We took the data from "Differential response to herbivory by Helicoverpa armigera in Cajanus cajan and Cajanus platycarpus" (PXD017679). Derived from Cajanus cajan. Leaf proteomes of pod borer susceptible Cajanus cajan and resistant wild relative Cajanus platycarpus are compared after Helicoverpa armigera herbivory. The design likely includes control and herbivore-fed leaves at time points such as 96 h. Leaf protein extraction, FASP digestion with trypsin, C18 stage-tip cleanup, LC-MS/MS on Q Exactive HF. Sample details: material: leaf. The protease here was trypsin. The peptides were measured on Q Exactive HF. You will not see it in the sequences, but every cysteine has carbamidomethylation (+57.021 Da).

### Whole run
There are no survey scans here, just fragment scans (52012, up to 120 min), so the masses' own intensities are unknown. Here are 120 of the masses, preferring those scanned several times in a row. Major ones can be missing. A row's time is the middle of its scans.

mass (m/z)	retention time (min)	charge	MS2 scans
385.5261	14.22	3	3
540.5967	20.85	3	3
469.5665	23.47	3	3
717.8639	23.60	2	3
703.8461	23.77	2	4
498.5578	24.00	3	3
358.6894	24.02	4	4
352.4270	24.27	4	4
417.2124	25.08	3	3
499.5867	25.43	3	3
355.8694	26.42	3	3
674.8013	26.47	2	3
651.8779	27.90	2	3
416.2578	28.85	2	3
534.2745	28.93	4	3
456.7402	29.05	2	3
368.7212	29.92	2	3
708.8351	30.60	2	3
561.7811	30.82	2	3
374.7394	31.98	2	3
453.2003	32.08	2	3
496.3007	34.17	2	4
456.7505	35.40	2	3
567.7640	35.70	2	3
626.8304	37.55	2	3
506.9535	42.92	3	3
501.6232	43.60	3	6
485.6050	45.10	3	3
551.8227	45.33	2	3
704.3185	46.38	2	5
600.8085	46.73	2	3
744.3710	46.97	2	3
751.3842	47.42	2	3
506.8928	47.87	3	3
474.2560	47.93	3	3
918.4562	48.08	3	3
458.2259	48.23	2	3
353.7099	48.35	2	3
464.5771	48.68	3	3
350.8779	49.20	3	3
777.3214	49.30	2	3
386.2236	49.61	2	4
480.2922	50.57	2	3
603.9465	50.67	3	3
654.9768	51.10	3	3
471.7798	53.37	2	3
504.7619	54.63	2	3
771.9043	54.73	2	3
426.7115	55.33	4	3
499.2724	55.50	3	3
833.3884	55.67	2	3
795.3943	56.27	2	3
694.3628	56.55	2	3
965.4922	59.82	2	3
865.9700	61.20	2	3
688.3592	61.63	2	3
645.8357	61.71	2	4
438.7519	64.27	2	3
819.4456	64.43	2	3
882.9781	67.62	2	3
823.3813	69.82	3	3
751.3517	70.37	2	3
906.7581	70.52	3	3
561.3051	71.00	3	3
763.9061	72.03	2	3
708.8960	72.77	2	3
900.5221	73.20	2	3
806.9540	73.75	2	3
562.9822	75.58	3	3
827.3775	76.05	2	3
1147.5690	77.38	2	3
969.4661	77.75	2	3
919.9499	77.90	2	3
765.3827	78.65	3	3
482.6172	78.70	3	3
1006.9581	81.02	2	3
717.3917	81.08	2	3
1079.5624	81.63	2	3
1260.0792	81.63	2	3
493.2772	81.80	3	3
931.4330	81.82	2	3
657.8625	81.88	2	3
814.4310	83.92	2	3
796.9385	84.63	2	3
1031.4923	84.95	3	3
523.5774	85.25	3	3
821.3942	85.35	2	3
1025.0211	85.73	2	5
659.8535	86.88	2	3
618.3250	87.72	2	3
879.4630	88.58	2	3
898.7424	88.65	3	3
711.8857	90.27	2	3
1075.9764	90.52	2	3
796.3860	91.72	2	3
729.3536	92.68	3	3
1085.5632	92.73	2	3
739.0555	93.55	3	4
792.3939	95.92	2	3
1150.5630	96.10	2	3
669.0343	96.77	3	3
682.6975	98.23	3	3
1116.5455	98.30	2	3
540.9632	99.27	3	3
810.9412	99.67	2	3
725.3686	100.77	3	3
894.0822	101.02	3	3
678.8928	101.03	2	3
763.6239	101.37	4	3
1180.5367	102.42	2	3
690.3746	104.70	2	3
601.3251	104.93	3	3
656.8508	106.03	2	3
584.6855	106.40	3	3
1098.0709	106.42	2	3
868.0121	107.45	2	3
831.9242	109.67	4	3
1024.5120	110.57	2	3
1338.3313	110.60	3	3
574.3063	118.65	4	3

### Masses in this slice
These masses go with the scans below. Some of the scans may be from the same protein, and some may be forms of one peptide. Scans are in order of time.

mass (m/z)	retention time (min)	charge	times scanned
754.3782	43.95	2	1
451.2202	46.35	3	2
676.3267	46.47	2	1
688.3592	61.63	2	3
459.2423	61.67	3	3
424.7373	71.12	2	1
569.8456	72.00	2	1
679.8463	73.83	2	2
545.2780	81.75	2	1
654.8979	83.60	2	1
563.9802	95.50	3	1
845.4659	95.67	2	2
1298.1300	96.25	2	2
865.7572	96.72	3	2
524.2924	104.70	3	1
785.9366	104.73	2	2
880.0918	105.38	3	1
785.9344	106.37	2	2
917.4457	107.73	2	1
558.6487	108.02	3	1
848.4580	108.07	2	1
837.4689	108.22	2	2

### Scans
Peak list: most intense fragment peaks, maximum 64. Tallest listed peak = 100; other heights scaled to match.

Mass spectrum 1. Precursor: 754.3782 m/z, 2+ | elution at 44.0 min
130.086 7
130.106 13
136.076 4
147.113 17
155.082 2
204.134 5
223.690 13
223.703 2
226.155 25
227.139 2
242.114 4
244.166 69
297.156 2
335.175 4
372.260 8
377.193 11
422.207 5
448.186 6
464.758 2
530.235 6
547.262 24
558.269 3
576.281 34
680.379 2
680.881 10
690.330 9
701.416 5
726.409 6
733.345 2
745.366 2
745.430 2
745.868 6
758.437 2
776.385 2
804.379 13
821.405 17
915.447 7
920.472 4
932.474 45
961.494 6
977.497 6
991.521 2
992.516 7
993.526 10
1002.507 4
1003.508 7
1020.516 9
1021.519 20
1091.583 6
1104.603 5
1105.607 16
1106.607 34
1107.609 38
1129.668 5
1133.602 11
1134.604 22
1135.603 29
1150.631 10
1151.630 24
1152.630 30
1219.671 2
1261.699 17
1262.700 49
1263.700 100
Peak annotations:
ion	m/z
y1 +K	147.11
y2 +G	204.13
y3 +M	335.18
y4 +S	422.21
y6 +PG	576.28
y9 +WAK	961.49
b4	547.26
b5 +W	733.35
b6 +A	804.38
b7 +K	932.47
y1-NH3	130.09
y6-H2O	558.27
b4-NH3	530.24
b7-NH3	915.45
a6	776.39
parent-H2O++	745.37
parent-NH3++	745.87
internal PGS	242.11
Call: RFQDWAKPGSMGK (prob. 0.99)

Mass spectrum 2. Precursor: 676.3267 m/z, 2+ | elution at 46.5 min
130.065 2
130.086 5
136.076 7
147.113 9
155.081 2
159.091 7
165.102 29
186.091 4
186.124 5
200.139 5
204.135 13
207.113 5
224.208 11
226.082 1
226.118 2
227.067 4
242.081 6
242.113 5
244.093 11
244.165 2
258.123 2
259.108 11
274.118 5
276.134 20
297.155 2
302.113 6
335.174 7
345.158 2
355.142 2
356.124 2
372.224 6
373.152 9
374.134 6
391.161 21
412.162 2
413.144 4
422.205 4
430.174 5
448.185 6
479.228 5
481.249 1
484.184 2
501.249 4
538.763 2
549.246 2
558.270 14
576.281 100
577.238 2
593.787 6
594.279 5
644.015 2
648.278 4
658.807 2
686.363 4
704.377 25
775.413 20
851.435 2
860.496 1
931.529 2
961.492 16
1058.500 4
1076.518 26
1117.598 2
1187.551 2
Against scan 1, the neutral mass is about 156.10 Da lighter. The peaks in common include scan 1's y1, y2, y3, y4, y6 and y9. Moved by the same mass: that scan's b4 to 391.16 (b3 here), b5 to 577.24 (b4 here), b6 to 648.28 (b5 here).
Peak annotations:
ion	m/z
y1 +K	147.11
y2 +G	204.14
y3 +M	335.17
y4 +S	422.21
y5 +G	479.23
y6 +P	576.28
y7 +K	704.38
y8 +A	775.41
y9 +W	961.49
y9++	481.25
y10 +D	1076.52
y10++	538.76
b2 +FQ	276.13
b3 +D	391.16
b4 +W	577.24
b5 +A	648.28
y1-NH3	130.09
y2-H2O	186.12
y6-H2O	558.27
y7-H2O	686.36
y10-H2O	1058.50
y11-H2O++	593.79
b2-H2O	258.12
b2-NH3	259.11
b3-H2O	373.15
b3-NH3	374.13
a4	549.25
internal PG	155.08
internal AK	200.14
internal PGS	242.11
internal QD	244.09
internal DW-CO	274.12
internal DW	302.11
internal QDW	430.17
internal DWAK	501.25
imm W	159.09
Call: FQDWAKPGSMGK (prob. 0.99)

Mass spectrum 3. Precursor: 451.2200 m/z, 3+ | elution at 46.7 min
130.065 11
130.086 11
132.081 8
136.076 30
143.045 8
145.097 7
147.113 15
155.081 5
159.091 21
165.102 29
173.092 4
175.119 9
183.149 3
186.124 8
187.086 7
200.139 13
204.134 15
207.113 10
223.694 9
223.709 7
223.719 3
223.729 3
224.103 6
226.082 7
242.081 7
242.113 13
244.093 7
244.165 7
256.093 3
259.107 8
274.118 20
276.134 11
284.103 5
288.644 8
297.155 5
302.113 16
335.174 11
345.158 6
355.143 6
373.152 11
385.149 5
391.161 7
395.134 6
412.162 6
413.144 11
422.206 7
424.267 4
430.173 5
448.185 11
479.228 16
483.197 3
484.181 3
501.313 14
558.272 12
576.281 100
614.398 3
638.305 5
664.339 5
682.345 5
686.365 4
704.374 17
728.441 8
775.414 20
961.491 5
The same neutral mass as scan 2, in a different charge state and at about the same time. Recurring here: scan 2's y2, y3, y4, y5, y6, y7, y8 and y9.
Peak annotations:
ion	m/z
y1 +K	147.11
y2 +G	204.13
y3 +M	335.17
y4 +S	422.21
y5 +G	479.23
y6 +P	576.28
y6++	288.64
y7 +K	704.37
y8 +A	775.41
y9 +W	961.49
b2 +FQ	276.13
b3 +D	391.16
y1-NH3	130.09
y2-H2O	186.12
y6-H2O	558.27
y7-H2O	686.37
b2-NH3	259.11
b3-H2O	373.15
internal PG	155.08
internal AK	200.14
internal PGS-H2O	224.10
internal PGS	242.11
internal QD	244.09
internal DW-CO	274.12
internal DW	302.11
internal QDW	430.17
imm W	159.09
Call: FQDWAKPGSMGK (prob. 0.99)

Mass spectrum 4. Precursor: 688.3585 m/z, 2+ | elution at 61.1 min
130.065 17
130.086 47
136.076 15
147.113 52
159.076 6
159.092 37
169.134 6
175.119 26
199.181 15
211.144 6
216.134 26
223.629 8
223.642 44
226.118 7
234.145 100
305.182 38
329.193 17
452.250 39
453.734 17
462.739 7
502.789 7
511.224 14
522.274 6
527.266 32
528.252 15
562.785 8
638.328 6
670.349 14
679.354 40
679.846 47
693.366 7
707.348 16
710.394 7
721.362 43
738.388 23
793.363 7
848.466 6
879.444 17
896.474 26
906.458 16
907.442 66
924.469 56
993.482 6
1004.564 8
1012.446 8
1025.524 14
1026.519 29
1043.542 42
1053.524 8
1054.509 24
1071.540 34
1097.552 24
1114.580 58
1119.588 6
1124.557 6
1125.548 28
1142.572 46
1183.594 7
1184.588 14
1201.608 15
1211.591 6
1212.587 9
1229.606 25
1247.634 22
Peak annotations:
ion	m/z
y1 +K	147.11
y2 +S	234.15
y3 +A	305.18
y4 +F	452.25
y5 +W	638.33
y7 +PL	848.47
y8 +R	1004.56
y8++	502.79
y9 +D	1119.59
b5	528.25
b7 +PL	738.39
b8 +W	924.47
b8++	462.74
b9 +F	1071.54
b10 +A	1142.57
b11 +S	1229.61
y1-NH3	130.09
y2-H2O	216.13
b5-NH3	511.22
b7-NH3	721.36
b8-H2O	906.46
b8-NH3	907.44
b8-H2O++	453.73
b9-H2O	1053.52
b9-NH3	1054.51
b9-H2O++	527.27
b10-H2O	1124.56
b10-NH3	1125.55
b10-H2O++	562.79
b11-H2O	1211.59
b11-NH3	1212.59
a7	710.39
a8	896.47
a9	1043.54
a10	1114.58
a11	1201.61
parent-H2O++	679.35
parent-NH3++	679.85
internal AS	159.08
internal PL	211.14
imm W	159.09
Call: QGADRPLWFASK (prob. 0.99)

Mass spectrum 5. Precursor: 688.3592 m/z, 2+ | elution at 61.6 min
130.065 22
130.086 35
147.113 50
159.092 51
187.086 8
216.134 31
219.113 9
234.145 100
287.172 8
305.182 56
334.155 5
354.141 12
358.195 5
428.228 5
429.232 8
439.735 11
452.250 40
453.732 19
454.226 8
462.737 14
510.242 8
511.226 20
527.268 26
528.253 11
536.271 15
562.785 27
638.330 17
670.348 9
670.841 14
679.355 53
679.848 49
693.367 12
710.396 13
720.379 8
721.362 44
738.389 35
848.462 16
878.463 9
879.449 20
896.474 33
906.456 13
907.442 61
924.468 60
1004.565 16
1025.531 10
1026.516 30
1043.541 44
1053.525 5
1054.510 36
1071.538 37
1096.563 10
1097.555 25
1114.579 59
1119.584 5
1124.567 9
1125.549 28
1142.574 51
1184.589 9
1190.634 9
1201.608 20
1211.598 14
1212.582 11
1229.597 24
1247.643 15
The same precursor as scan 4. Recurring here: scan 4's y1, y2, y3, y4, y5, y7, y8 and y9.
Peak annotations:
ion	m/z
y1 +K	147.11
y2 +S	234.15
y3 +A	305.18
y4 +F	452.25
y5 +W	638.33
y7 +PL	848.46
y8 +R	1004.57
y9 +D	1119.58
y10 +A	1190.63
y11 +G	1247.64
b5	528.25
b7 +PL	738.39
b8 +W	924.47
b8++	462.74
b9 +F	1071.54
b9++	536.27
b10 +A	1142.57
b11 +S	1229.60
y1-NH3	130.09
y2-H2O	216.13
y3-H2O	287.17
b4-H2O	354.14
b5-H2O	510.24
b5-NH3	511.23
b7-H2O	720.38
b7-NH3	721.36
b8-H2O	906.46
b8-NH3	907.44
b8-H2O++	453.73
b8-NH3++	454.23
b9-H2O	1053.53
b9-NH3	1054.51
b9-H2O++	527.27
b10-H2O	1124.57
b10-NH3	1125.55
b10-H2O++	562.79
b11-H2O	1211.60
b11-NH3	1212.58
a7	710.40
a8	896.47
a9	1043.54
a10	1114.58
a11	1201.61
parent-H2O++	679.36
parent-NH3++	679.85
internal FA	219.11
internal WF	334.16
imm W	159.09
Call: QGADRPLWFASK (prob. 0.99)

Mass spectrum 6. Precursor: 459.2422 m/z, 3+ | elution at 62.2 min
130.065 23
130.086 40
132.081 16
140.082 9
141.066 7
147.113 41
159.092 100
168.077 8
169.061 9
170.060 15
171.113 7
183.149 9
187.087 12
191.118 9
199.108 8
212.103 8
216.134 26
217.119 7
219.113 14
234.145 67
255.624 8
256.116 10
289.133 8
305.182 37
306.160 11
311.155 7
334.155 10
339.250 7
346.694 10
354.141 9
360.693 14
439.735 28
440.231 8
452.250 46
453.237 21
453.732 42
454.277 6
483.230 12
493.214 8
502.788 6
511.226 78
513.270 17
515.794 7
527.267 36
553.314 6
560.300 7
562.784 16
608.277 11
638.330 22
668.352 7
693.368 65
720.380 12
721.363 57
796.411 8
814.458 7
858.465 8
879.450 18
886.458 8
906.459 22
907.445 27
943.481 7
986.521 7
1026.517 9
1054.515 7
Same neutral mass as scan 5, at another charge. Shared peaks include that scan's y1, y2, y3, y4 and y5.
Peak annotations:
ion	m/z
y1 +K	147.11
y2 +S	234.15
y3 +A	305.18
y4 +F	452.25
y5 +W	638.33
y8++ +RPL	502.79
y9++ +D	560.30
y1-NH3	130.09
y2-H2O	216.13
y2-NH3	217.12
y5-NH3++	311.16
b2-H2O	168.08
b2-NH3	169.06
b4-H2O	354.14
b5-NH3	511.23
b5-H2O++	255.62
b5-NH3++	256.12
b6-NH3	608.28
b7-H2O	720.38
b7-NH3	721.36
b7-H2O++	360.69
b8-H2O	906.46
b8-NH3	907.45
b8-H2O++	453.73
b9-NH3	1054.52
b9-H2O++	527.27
b10-H2O++	562.78
parent-H2O+++	453.24
internal FA-CO	191.12
internal FA	219.11
internal WF-CO	306.16
internal WF	334.16
imm W	159.09
Call: QGADRPLWFASK (prob. 0.99)

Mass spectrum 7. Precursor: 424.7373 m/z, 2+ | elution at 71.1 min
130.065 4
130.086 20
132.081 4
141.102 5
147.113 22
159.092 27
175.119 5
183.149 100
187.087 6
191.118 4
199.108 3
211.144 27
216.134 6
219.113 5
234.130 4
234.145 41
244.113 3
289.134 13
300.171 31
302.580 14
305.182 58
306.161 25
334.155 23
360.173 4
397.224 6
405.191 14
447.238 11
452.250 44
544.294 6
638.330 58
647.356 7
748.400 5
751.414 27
Relative to scan 4, the neutral mass is about 527.24 Da lighter. Shared peaks include scan 4's y1, y2, y3, y4 and y5. Moved by the same mass: scan 4's b7 to 211.14 (b2 here), b8 to 397.22 (b3 here), b9 to 544.29 (b4 here).
Peak annotations:
ion	m/z
y1 +K	147.11
y2 +S	234.15
y3 +A	305.18
y4 +F	452.25
y5 +W	638.33
y6 +L	751.41
b2 +PL	211.14
b3 +W	397.22
b4 +F	544.29
y1-NH3	130.09
y2-H2O	216.13
a2	183.15
internal FA-CO	191.12
internal FA	219.11
internal LW	300.17
internal WF-CO	306.16
internal WF	334.16
internal WFA	405.19
internal LWF	447.24
imm W	159.09
Call: PLWFASK (prob. 0.99)

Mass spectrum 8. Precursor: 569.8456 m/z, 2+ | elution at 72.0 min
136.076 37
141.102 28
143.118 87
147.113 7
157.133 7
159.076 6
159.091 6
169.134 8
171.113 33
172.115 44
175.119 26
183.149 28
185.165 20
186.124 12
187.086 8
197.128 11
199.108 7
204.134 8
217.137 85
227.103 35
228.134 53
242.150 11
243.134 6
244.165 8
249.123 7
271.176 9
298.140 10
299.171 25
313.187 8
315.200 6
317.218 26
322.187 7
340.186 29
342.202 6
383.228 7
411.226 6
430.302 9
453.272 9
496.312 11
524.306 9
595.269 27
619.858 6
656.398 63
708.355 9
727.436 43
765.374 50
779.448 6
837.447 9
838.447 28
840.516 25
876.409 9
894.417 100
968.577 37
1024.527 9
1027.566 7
Peak annotations:
ion	m/z
y1 +K	147.11
y2 +G	204.13
y3 +L	317.22
y4 +I	430.30
y6 +PE	656.40
y7 +A	727.44
y8 +I	840.52
y10 +GA	968.58
b2 +AV	171.11
b3 +G	228.13
b4 +A	299.17
y2-H2O	186.12
a2	143.12
a4	271.18
internal GAI	242.15
internal APE	298.14
internal GAIA	313.19
internal PEI	340.19
internal IAPE	411.23
internal PEIL	453.27
Call: AVGAIAPEILGK (prob. 0.99)

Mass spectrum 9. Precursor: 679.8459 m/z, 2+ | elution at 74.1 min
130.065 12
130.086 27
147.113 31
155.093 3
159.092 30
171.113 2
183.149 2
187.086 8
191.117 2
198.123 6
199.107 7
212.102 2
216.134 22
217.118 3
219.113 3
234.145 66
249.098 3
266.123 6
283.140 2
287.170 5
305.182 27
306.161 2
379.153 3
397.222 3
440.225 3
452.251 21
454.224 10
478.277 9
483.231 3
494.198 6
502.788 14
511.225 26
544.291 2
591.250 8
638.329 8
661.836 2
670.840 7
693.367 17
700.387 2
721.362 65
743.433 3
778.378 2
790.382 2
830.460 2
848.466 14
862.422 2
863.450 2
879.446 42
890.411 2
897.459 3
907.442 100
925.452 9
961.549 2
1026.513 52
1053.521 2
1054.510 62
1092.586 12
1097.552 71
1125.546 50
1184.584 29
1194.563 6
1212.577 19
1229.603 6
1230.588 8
Against scan 4, the neutral mass is about 17.03 Da lighter. Recurring here: scan 4's y1, y2, y3, y4, y5, y7 and y8++. Shifted by that mass, divided by the ion's charge: scan 4's b5 to 511.23, b7 to 721.36, b8 to 907.44, b8++ to 454.22, b9 to 1054.51.
Peak annotations:
ion	m/z
y1 +K	147.11
y2 +S	234.15
y3 +A	305.18
y4 +F	452.25
y5 +W	638.33
y7 +PL	848.47
y8++ +R	502.79
b5	511.23
b7 +PL	721.36
b8 +W	907.44
b8++	454.22
b9 +F	1054.51
b10 +A	1125.55
b11 +S	1212.58
y1-NH3	130.09
y2-H2O	216.13
y2-NH3	217.12
y3-H2O	287.17
y7-H2O	830.46
b5-NH3	494.20
b6-NH3	591.25
b8-NH3	890.41
b11-H2O	1194.56
a3	212.10
a5	483.23
a7	693.37
a8	879.45
a9	1026.51
a10	1097.55
a11	1184.58
parent-H2O++	670.84
internal FA-CO	191.12
internal FA	219.11
internal PLW	397.22
internal ADRP	440.23
internal PLWF	544.29
imm W	159.09
Call: [-17.0265]-QGADRPLWFASK (prob. 0.99)

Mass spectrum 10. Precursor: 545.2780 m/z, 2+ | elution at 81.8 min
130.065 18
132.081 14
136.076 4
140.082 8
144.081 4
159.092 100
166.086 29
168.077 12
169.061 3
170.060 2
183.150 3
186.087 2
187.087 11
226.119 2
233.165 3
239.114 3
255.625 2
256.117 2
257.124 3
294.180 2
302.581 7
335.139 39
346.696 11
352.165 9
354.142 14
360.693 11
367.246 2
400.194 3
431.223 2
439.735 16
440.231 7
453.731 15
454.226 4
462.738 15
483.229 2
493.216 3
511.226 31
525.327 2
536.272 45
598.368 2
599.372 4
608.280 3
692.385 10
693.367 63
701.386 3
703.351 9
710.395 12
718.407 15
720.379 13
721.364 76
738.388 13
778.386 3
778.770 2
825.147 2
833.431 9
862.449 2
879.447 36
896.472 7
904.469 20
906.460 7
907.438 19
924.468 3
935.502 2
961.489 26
Compared with scan 4, this peptide measures about 286.16 Da lighter. Recurring here: that scan's b7, b8 and b8++. Shifted by that mass: scan 4's y4 to 166.09 (y1 here), y5 to 352.17 (y2 here), y8 to 718.41 (y5 here), y9 to 833.43 (y6 here).
Peak annotations:
ion	m/z
y1 +F	166.09
y2 +W	352.17
y5 +RPL	718.41
y6 +D	833.43
y7 +A	904.47
y8 +G	961.49
b2 +QG	186.09
b3 +A	257.12
b7	738.39
b8 +W	924.47
b8++	462.74
b2-H2O	168.08
b2-NH3	169.06
b3-H2O	239.11
b4-H2O	354.14
b5-NH3	511.23
b5-H2O++	255.63
b5-NH3++	256.12
b6-NH3	608.28
b7-H2O	720.38
b7-NH3	721.36
b7-H2O++	360.69
b8-H2O	906.46
b8-NH3	907.44
b8-H2O++	453.73
b8-NH3++	454.23
a7	710.40
a8	896.47
parent-H2O++	536.27
internal RPL	367.25
internal GADR	400.19
imm W	159.09
Call: QGADRPLWF (prob. 0.99)

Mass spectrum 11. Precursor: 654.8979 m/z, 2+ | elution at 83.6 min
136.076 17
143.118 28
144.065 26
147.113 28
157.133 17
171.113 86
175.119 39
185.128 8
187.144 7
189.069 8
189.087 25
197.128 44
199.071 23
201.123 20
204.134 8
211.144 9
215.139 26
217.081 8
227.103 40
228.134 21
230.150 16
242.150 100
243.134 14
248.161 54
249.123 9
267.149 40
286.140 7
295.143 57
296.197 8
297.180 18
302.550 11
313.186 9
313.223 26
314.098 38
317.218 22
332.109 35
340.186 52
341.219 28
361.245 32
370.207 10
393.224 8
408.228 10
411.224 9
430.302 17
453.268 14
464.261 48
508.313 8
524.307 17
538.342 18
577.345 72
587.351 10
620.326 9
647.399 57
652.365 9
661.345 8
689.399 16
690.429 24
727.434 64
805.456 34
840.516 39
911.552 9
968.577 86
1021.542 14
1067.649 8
Compared with scan 8, this peptide measures about 170.10 Da heavier. Recurring here: scan 8's y1, y2, y3, y4, y7, y8 and y10. Shifted by that mass: scan 8's b2 to 341.22 (b4 here).
Peak annotations:
ion	m/z
y1 +K	147.11
y2 +G	204.13
y3 +L	317.22
y4 +I	430.30
y7 +APE	727.43
y8 +I	840.52
y9 +A	911.55
y10 +G	968.58
y11 +V	1067.65
b2 +LG	171.11
b3 +A	242.15
b4 +V	341.22
a2	143.12
a4	313.22
internal GAV	228.13
internal GAIA	313.19
internal PEI	340.19
internal IAPE	411.22
internal PEIL	453.27
Call: LGAVGAIAPEILGK (prob. 0.99)

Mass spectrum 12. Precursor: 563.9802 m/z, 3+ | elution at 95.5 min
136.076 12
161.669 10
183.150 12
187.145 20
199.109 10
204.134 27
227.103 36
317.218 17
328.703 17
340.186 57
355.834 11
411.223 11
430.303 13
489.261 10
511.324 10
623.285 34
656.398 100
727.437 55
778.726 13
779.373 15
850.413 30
Relative to scan 11, this peptide measures about 381.14 Da heavier. Recurring here: that scan's y2, y3, y4 and y7. Moved by the same mass: that scan's b3 to 623.29 (b6 here).
Peak annotations:
ion	m/z
y2 +GK	204.13
y3 +L	317.22
y4 +I	430.30
y6 +PE	656.40
y6++	328.70
y7 +A	727.44
b6	623.29
b8 +VG	779.37
b9 +A	850.41
internal PE-CO	199.11
internal PE	227.10
internal PEI	340.19
internal IAPE	411.22
imm Y	136.08
Call: YAM[+15.9949]LGAVGAIAPEILGK (prob. 0.99)

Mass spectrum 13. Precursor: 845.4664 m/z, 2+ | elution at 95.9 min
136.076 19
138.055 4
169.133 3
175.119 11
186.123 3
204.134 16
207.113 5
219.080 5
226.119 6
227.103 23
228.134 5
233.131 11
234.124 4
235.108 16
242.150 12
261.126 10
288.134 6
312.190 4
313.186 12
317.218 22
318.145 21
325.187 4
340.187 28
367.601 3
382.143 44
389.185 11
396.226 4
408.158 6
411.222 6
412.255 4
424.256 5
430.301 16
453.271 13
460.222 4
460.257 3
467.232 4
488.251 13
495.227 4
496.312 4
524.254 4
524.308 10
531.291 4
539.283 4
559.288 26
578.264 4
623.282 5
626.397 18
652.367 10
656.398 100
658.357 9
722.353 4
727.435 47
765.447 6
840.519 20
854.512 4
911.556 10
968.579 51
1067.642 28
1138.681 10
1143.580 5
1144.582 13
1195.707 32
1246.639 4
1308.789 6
The same neutral mass as scan 12, in a different charge state and at about the same time. The peaks in common include that scan's b6, y2, y3, y4, y6 and y7.
Peak annotations:
ion	m/z
y2 +GK	204.13
y3 +L	317.22
y4 +I	430.30
y6 +PE	656.40
y7 +A	727.44
y8 +I	840.52
y9 +A	911.56
y10 +G	968.58
y11 +V	1067.64
y12 +A	1138.68
y13 +G	1195.71
y14 +L	1308.79
b2 +YA	235.11
b3 +M[+15.9949]	382.14
b4 +L	495.23
b6 +GA	623.28
b7 +V	722.35
y2-H2O	186.12
b3-CH4SO	318.15
b5-CH4SO	488.25
b6-CH4SO	559.29
b7-CH4SO	658.36
a2	207.11
a4	467.23
internal AM[+15.9949]	219.08
internal PE	227.10
internal GAV	228.13
internal M[+15.9949]L-CO	233.13
internal LGA	242.15
internal M[+15.9949]L	261.13
internal GAIA	313.19
internal PEI	340.19
internal AM[+15.9949]LG	389.19
internal IAPE	411.22
internal PEIL	453.27
imm Y	136.08
Call: YAM[+15.9949]LGAVGAIAPEILGK (prob. 0.99)

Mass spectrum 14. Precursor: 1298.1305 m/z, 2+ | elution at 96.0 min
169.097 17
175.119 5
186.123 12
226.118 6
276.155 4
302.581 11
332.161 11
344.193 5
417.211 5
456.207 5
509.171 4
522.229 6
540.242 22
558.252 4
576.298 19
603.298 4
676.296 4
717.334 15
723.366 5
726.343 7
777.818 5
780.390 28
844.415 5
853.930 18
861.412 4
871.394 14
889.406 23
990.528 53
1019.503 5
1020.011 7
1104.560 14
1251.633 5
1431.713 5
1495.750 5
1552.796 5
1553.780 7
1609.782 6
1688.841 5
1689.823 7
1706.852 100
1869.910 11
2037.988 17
Peak annotations:
ion	m/z
y2 +EK	276.16
y5 +GKD	576.30
y6 +F	723.37
y7 +G	780.39
y9 +PL	990.53
y10 +N	1104.56
y11 +F	1251.63
y13 +PF	1495.75
y14 +G	1552.80
y15 +G	1609.78
y16 +P	1706.85
y16++	853.93
y17 +Y	1869.91
y19 +PA	2037.99
y19++	1019.50
b7	558.25
b9 +PA	726.34
b10 +Y	889.41
y16-H2O	1688.84
y16-NH3	1689.82
b7-H2O	540.24
b10-H2O	871.39
a10	861.41
internal PA	169.10
internal GK	186.12
internal PAY	332.16
y19++ iso1	1020.01
Call: GLGGSGEPAYPGGPFFNPLGFGKDEK (prob. 0.99)

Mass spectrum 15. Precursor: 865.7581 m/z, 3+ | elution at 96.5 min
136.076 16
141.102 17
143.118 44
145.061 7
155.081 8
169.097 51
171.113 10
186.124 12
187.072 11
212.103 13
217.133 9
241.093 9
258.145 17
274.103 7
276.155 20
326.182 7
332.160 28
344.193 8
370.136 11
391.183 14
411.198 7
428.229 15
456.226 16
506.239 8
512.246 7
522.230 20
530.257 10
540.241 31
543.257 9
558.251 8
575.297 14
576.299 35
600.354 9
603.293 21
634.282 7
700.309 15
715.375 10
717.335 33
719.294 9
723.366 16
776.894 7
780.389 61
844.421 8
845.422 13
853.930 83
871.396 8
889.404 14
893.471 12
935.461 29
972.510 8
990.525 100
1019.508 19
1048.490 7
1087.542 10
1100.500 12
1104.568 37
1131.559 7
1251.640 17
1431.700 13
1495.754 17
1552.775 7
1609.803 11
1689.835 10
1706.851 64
Same neutral mass as scan 14, at another charge and at about the same time. Recurring here: that scan's y10, y11, y13, y14, y15, y16, y16++ and y19++.
Peak annotations:
ion	m/z
y2 +EK	276.16
y3 +D	391.18
y5 +GK	576.30
y6 +F	723.37
y7 +G	780.39
y8 +L	893.47
y9 +P	990.53
y10 +N	1104.57
y11 +F	1251.64
y13 +PF	1495.75
y14 +G	1552.78
y14++	776.89
y15 +G	1609.80
y16 +P	1706.85
y16++	853.93
y17++ +Y	935.46
y19++ +PA	1019.51
b2 +GL	171.11
b7	558.25
b10 +PAY	889.40
b13 +PGG	1100.50
y2-H2O	258.15
y9-H2O	972.51
y10-NH3	1087.54
y16-NH3	1689.84
y16-NH3++	845.42
b6-H2O	411.20
b7-H2O	540.24
b10-H2O	871.40
a2	143.12
a7	530.26
internal PA-CO	141.10
internal GS	145.06
internal PG	155.08
internal PA	169.10
internal GK	186.12
internal GE	187.07
internal NP	212.10
internal SGE	274.10
internal PAY	332.16
internal PGGPF	456.23
internal PFFN	506.24
internal PAYPGG	543.26
internal PLGFGK	600.35
internal PFFNP	603.29
imm Y	136.08
Call: GLGGSGEPAYPGGPFFNPLGFGKDEK (prob. 0.99)

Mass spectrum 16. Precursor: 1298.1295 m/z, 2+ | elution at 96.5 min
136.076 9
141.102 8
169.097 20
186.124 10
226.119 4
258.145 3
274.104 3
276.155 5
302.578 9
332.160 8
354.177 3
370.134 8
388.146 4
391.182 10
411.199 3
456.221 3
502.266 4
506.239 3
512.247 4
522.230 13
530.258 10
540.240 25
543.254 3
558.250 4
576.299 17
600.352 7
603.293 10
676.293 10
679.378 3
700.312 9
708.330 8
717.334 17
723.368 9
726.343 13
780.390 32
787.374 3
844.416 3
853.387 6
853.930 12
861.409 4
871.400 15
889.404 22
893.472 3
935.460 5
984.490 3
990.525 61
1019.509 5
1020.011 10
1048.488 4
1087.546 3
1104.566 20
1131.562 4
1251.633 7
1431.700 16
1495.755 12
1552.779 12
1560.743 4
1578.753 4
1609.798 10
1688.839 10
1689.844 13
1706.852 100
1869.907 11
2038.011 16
The same precursor as scan 14. Shared peaks include that scan's y13, y14, y15, y16, y16++, y17, y19 and y19++.
Peak annotations:
ion	m/z
y2 +EK	276.16
y3 +D	391.18
y5 +GK	576.30
y6 +F	723.37
y7 +G	780.39
y8 +L	893.47
y9 +P	990.53
y10 +N	1104.57
y11 +F	1251.63
y13 +PF	1495.76
y14 +G	1552.78
y15 +G	1609.80
y16 +P	1706.85
y16++	853.93
y17 +Y	1869.91
y17++	935.46
y19 +PA	2038.01
y19++	1019.51
b7	558.25
b9 +PA	726.34
b10 +Y	889.40
y2-H2O	258.15
y10-NH3	1087.55
y16-H2O	1688.84
b5-H2O	354.18
b6-H2O	411.20
b7-H2O	540.24
b9-H2O	708.33
b10-H2O	871.40
a7	530.26
a10	861.41
internal PA-CO	141.10
internal PA	169.10
internal GK	186.12
internal SGE	274.10
internal PAY	332.16
internal PGGPF	456.22
internal PFFN	506.24
internal PAYPGG	543.25
internal PLGFGK	600.35
internal PFFNP	603.29
imm Y	136.08
y19++ iso1	1020.01
y16-H2O iso1	1689.84
Call: GLGGSGEPAYPGGPFFNPLGFGKDEK (prob. 0.99)

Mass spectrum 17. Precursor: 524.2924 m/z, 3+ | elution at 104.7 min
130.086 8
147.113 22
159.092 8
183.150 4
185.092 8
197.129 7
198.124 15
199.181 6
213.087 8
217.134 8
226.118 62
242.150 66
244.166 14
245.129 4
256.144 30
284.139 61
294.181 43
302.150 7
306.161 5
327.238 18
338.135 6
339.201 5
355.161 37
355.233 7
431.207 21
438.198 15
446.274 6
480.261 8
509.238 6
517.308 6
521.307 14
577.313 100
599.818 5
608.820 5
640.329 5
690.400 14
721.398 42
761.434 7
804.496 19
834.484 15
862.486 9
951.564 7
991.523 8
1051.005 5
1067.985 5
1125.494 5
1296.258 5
Peak annotations:
ion	m/z
y1 +K	147.11
y2 +F	294.18
y3 +W	480.26
y4 +P	577.31
y5 +L	690.40
y6 +A	761.43
y7 +T	862.49
y8 +E	991.52
y10++ +PQ	608.82
b3 +AGL	242.15
b4 +I	355.23
y1-NH3	130.09
y10-H2O++	599.82
a4	327.24
internal IPQ	339.20
internal PQE	355.16
internal PWF	431.21
internal PQETAL	640.33
imm W	159.09
Call: AGLIPQETALPWFK (prob. 0.99)

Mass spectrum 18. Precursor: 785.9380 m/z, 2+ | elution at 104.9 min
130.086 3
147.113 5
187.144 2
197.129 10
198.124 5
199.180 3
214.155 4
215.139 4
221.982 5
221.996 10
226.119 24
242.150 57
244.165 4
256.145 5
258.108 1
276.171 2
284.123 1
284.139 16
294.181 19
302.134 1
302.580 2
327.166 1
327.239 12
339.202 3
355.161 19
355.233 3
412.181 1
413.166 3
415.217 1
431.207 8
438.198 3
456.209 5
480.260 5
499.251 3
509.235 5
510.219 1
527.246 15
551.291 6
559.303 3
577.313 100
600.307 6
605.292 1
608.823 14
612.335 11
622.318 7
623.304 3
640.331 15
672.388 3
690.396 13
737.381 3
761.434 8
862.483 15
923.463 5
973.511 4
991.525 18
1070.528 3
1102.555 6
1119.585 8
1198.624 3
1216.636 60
The same neutral mass as scan 17, at another charge and at about the same time. Shared peaks include scan 17's y2, y3, y4, y5, y6, y7, y8 and y10++.
Peak annotations:
ion	m/z
y1 +K	147.11
y2 +F	294.18
y3 +W	480.26
y4 +P	577.31
y5 +L	690.40
y6 +A	761.43
y7 +T	862.48
y8 +E	991.53
y9 +Q	1119.59
y10 +P	1216.64
y10++	608.82
b3 +AGL	242.15
b4 +I	355.23
y1-NH3	130.09
y2-H2O	276.17
y4-H2O	559.30
y8-H2O	973.51
y9-NH3	1102.56
y9-H2O++	551.29
y10-H2O	1198.62
y10-NH3++	600.31
a3	214.16
a4	327.24
internal PQ-CO	198.12
internal PQ	226.12
internal PW-CO	256.15
internal QE	258.11
internal ETA-H2O	284.12
internal PW	284.14
internal ETA	302.13
internal IPQ	339.20
internal PQE	355.16
internal ETAL	415.22
internal PWF	431.21
internal PQET	456.21
internal PQETA	527.25
internal PQETAL	640.33
Call: AGLIPQETALPWFK (prob. 0.99)

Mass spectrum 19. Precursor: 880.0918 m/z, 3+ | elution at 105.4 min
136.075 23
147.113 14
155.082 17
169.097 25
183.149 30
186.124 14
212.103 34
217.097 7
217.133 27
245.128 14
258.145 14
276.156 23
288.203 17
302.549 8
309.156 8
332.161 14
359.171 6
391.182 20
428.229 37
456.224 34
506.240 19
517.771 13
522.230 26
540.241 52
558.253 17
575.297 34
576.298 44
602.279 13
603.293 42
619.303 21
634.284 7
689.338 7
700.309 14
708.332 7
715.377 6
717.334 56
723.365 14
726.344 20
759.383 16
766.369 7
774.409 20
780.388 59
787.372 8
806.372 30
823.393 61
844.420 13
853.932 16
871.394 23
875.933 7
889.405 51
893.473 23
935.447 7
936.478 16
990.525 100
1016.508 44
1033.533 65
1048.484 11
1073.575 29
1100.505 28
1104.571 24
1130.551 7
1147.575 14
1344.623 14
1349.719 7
Against scan 15, this peptide measures about 43.00 Da heavier. Recurring here: that scan's b7, b10, b13, y2 and y3. Shifted by that mass: scan 15's y5 to 619.30, y6 to 766.37, y7 to 823.39, y8 to 936.48, y9 to 1033.53.
Peak annotations:
ion	m/z
y1 +K	147.11
y2 +E	276.16
y3 +D	391.18
y5 +GK[+43.0058]	619.30
y6 +F	766.37
y7 +G	823.39
y8 +L	936.48
y9 +P	1033.53
y10 +N	1147.58
b7	558.25
b9 +PA	726.34
b10 +Y	889.41
b13 +PGG	1100.51
b15 +PF	1344.62
y2-H2O	258.15
y5-NH3	602.28
y7-NH3	806.37
y9-NH3	1016.51
y10-NH3	1130.55
b7-H2O	540.24
b9-H2O	708.33
b10-H2O	871.39
internal PGG	212.10
internal PGGP	309.16
internal PAY	332.16
internal FNP	359.17
internal PGGPF	456.22
internal PFFN	506.24
internal PFFNP	603.29
imm Y	136.08
Call: GLGGSGEPAYPGGPFFNPLGFGK[+43.0058]DEK (prob. 0.90)

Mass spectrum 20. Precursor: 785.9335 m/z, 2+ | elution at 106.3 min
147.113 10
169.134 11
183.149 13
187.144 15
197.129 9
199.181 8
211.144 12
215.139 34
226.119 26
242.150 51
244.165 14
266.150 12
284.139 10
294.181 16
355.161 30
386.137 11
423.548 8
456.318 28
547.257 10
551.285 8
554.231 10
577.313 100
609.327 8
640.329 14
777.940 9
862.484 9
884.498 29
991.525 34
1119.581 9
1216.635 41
The same neutral mass as scan 17, in a different charge state, but 2 min later. The peaks in common include that scan's b3, y1, y2, y4, y7 and y8.
Peak annotations:
ion	m/z
y1 +K	147.11
y2 +F	294.18
y4 +PW	577.31
y7 +TAL	862.48
y8 +E	991.53
y9 +Q	1119.58
y10 +P	1216.64
b3 +AGL	242.15
y9-H2O++	551.29
internal IP-CO	183.15
internal IP	211.14
internal PQ	226.12
internal PW	284.14
internal PQE	355.16
internal PQETAL	640.33
Call: AGLIPQETALPWFK (prob. 0.99)

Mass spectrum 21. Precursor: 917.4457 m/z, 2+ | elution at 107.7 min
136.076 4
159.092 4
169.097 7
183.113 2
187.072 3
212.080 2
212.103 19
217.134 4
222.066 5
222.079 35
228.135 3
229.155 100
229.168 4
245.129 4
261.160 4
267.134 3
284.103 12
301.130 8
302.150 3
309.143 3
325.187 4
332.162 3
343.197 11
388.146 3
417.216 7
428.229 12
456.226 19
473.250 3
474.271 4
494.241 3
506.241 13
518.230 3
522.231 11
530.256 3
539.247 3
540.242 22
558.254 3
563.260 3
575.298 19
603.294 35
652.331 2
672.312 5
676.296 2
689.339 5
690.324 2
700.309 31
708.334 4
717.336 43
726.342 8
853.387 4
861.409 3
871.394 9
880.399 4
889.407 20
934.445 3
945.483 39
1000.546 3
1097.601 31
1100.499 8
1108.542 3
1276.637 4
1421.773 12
Compared with scan 16, the neutral mass is about 761.37 Da lighter. Recurring here: scan 16's b7, b9 and b10. Moved by the same mass: scan 16's y9 to 229.16 (y2 here), y10 to 343.20 (y3 here), y16 to 945.48 (y9 here), y17 to 1108.54 (y10 here), y19 to 1276.64 (y12 here).
Peak annotations:
ion	m/z
y2 +PL	229.16
y3 +N	343.20
y9	945.48
y10 +Y	1108.54
y12 +PA	1276.64
b3 +GLG	228.14
b7	558.25
b9 +PA	726.34
b10 +Y	889.41
b13 +PGG	1100.50
y3-H2O	325.19
b7-H2O	540.24
b9-H2O	708.33
b10-H2O	871.39
a7	530.26
a10	861.41
internal PGG	212.10
internal GPF	302.15
internal PAY	332.16
internal PGGPF	456.23
internal PFFN	506.24
internal PFFNP	603.29
imm Y	136.08
Call: GLGGSGEPAYPGGPFFNPL (prob. 0.90)

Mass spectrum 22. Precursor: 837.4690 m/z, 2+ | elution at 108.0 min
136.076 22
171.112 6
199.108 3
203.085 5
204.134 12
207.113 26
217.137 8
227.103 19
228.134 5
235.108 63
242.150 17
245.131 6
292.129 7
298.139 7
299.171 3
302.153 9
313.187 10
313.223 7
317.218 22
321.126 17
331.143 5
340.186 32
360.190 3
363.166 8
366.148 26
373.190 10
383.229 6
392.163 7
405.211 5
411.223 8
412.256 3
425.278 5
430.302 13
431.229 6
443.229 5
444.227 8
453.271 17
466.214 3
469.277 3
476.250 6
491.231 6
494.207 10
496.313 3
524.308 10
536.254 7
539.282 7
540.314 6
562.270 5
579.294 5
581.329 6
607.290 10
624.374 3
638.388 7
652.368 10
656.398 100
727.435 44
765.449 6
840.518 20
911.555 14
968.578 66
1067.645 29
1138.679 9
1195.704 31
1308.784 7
Against scan 13, the neutral mass is about 15.99 Da lighter. The peaks in common include scan 13's y7, y8, y9, y10, y11, y12, y13 and y14. Shifted by that mass: scan 13's b3 to 366.15, b6 to 607.29.
Peak annotations:
ion	m/z
y2 +GK	204.13
y3 +L	317.22
y4 +I	430.30
y6 +PE	656.40
y7 +A	727.44
y8 +I	840.52
y9 +A	911.56
y10 +G	968.58
y11 +V	1067.65
y12 +A	1138.68
y13 +G	1195.70
y14 +L	1308.78
b2 +YA	235.11
b3 +M	366.15
b5 +LG	536.25
b6 +A	607.29
y6-H2O	638.39
a2	207.11
a6	579.29
internal LG	171.11
internal PE-CO	199.11
internal AM	203.09
internal ML-CO	217.14
internal PE	227.10
internal GAV	228.13
internal LGA	242.15
internal ML	245.13
internal APE	298.14
internal AVGA	299.17
internal MLG	302.15
internal GAIA	313.19
internal PEI	340.19
internal AMLG	373.19
internal IAPE	411.22
internal PEIL	453.27
imm Y	136.08
Call: YAMLGAVGAIAPEILGK (prob. 0.99)

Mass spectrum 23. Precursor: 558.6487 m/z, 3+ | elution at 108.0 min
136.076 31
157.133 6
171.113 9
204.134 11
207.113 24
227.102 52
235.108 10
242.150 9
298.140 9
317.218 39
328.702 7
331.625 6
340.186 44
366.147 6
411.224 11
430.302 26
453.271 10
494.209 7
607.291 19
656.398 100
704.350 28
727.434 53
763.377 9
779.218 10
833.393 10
The same neutral mass as scan 22, in a different charge state and at about the same time. The peaks in common include scan 22's b2, b3, b6, y2, y3, y4, y6 and y7.
Peak annotations:
ion	m/z
y2 +GK	204.13
y3 +L	317.22
y4 +I	430.30
y6 +PE	656.40
y6++	328.70
y7 +A	727.43
b2 +YA	235.11
b3 +M	366.15
b6 +LGA	607.29
b8 +VG	763.38
a2	207.11
internal LG	171.11
internal PE	227.10
internal LGA	242.15
internal APE	298.14
internal PEI	340.19
internal IAPE	411.22
internal PEIL	453.27
imm Y	136.08
Call: YAMLGAVGAIAPEILGK (prob. 0.99)

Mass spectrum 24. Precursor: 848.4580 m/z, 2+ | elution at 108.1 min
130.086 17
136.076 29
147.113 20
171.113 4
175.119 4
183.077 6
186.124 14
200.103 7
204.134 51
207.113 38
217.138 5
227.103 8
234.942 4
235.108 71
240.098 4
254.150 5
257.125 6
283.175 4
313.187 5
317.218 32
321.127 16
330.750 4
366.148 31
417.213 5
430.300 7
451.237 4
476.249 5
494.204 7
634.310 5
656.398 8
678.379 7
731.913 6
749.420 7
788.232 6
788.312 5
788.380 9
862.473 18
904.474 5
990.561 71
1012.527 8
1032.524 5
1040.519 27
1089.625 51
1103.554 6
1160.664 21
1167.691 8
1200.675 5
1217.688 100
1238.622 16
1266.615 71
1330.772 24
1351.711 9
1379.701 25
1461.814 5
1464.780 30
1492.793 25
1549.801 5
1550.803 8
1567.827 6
Compared with scan 23, the neutral mass is about 21.98 Da heavier. Recurring here: that scan's b2, b3, y2, y3 and y4. Shifted by that mass: that scan's y6 to 678.38, y7 to 749.42.
Peak annotations:
ion	m/z
y1 +K	147.11
y2 +G	204.13
y3 +L	317.22
y4 +I	430.30
y6 +PE[+21.9819]	678.38
y7 +A	749.42
y10 +GAI	990.56
y11 +V	1089.63
y12 +A	1160.66
y13 +G	1217.69
y14 +L	1330.77
y15 +M	1461.81
b2 +YA	235.11
b3 +M	366.15
b13	1266.62
b14 +I	1379.70
b15 +L	1492.79
b16 +G	1549.80
y1-NH3	130.09
y2-H2O	186.12
a2	207.11
a13	1238.62
a14	1351.71
a15	1464.78
internal LG	171.11
internal GAIA	313.19
imm Y	136.08
b16 iso1	1550.80
Call: YAMLGAVGAIAPEILGK and a sodium ion in place of a proton (+21.982 Da), position not fixed by the fragments (prob. 0.90)

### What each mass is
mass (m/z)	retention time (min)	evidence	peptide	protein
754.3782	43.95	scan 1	RFQDWAKPGSMGK	Chlorophyll a-b binding protein, chloroplastic (A0A151RZX1)
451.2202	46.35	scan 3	FQDWAKPGSMGK	Chlorophyll a-b binding protein, chloroplastic (A0A151RZX1)
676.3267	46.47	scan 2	FQDWAKPGSMGK	Chlorophyll a-b binding protein, chloroplastic (A0A151RZX1)
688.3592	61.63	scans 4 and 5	QGADRPLWFASK	Chlorophyll a-b binding protein, chloroplastic (A0A151RZX1)
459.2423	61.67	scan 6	QGADRPLWFASK	Chlorophyll a-b binding protein, chloroplastic (A0A151RZX1)
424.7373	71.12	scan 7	PLWFASK	Chlorophyll a-b binding protein, chloroplastic (A0A151RZX1)
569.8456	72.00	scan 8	AVGAIAPEILGK	Chlorophyll a-b binding protein, chloroplastic (A0A151RZX1)
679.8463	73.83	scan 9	[-17.0265]-QGADRPLWFASK	Chlorophyll a-b binding protein, chloroplastic (A0A151RZX1)
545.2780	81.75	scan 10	QGADRPLWF	Chlorophyll a-b binding protein, chloroplastic (A0A151RZX1)
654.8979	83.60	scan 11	LGAVGAIAPEILGK	Chlorophyll a-b binding protein, chloroplastic (A0A151RZX1)
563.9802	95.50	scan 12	YAM[+15.9949]LGAVGAIAPEILGK	Chlorophyll a-b binding protein, chloroplastic (A0A151RZX1)
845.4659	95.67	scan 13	YAM[+15.9949]LGAVGAIAPEILGK	Chlorophyll a-b binding protein, chloroplastic (A0A151RZX1)
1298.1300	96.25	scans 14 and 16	GLGGSGEPAYPGGPFFNPLGFGKDEK	Chlorophyll a-b binding protein, chloroplastic (A0A151RZX1)
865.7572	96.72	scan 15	GLGGSGEPAYPGGPFFNPLGFGKDEK	Chlorophyll a-b binding protein, chloroplastic (A0A151RZX1)
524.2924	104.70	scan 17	AGLIPQETALPWFK	Chlorophyll a-b binding protein, chloroplastic (A0A151RZX1)
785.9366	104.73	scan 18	AGLIPQETALPWFK	Chlorophyll a-b binding protein, chloroplastic (A0A151RZX1)
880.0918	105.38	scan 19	GLGGSGEPAYPGGPFFNPLGFGK[+43.0058]DEK	Chlorophyll a-b binding protein, chloroplastic (A0A151RZX1)
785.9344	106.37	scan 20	AGLIPQETALPWFK	Chlorophyll a-b binding protein, chloroplastic (A0A151RZX1)
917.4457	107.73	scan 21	GLGGSGEPAYPGGPFFNPL	Chlorophyll a-b binding protein, chloroplastic (A0A151RZX1)
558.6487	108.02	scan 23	YAMLGAVGAIAPEILGK	Chlorophyll a-b binding protein, chloroplastic (A0A151RZX1)
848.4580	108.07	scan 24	YAMLGAVGAIAPEILGK, carrying a sodium ion in place of a proton (+21.982 Da) at an undetermined site	Chlorophyll a-b binding protein, chloroplastic (A0A151RZX1)
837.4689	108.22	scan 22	YAMLGAVGAIAPEILGK	Chlorophyll a-b binding protein, chloroplastic (A0A151RZX1)

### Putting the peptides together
- Scans 1, 2, 3, 4, 5, 6, 7, 8, 9, 10, 11, 12, 13, 14, 15, 16, 17, 18, 19, 20, 21, 22, 23 and 24: 11 peptides of Chlorophyll a-b binding protein, chloroplastic (KK1_030194, A0A151RZX1). These scans cover residues 49-60, 106-136, 170-182 and 191-216 of its 273 residues.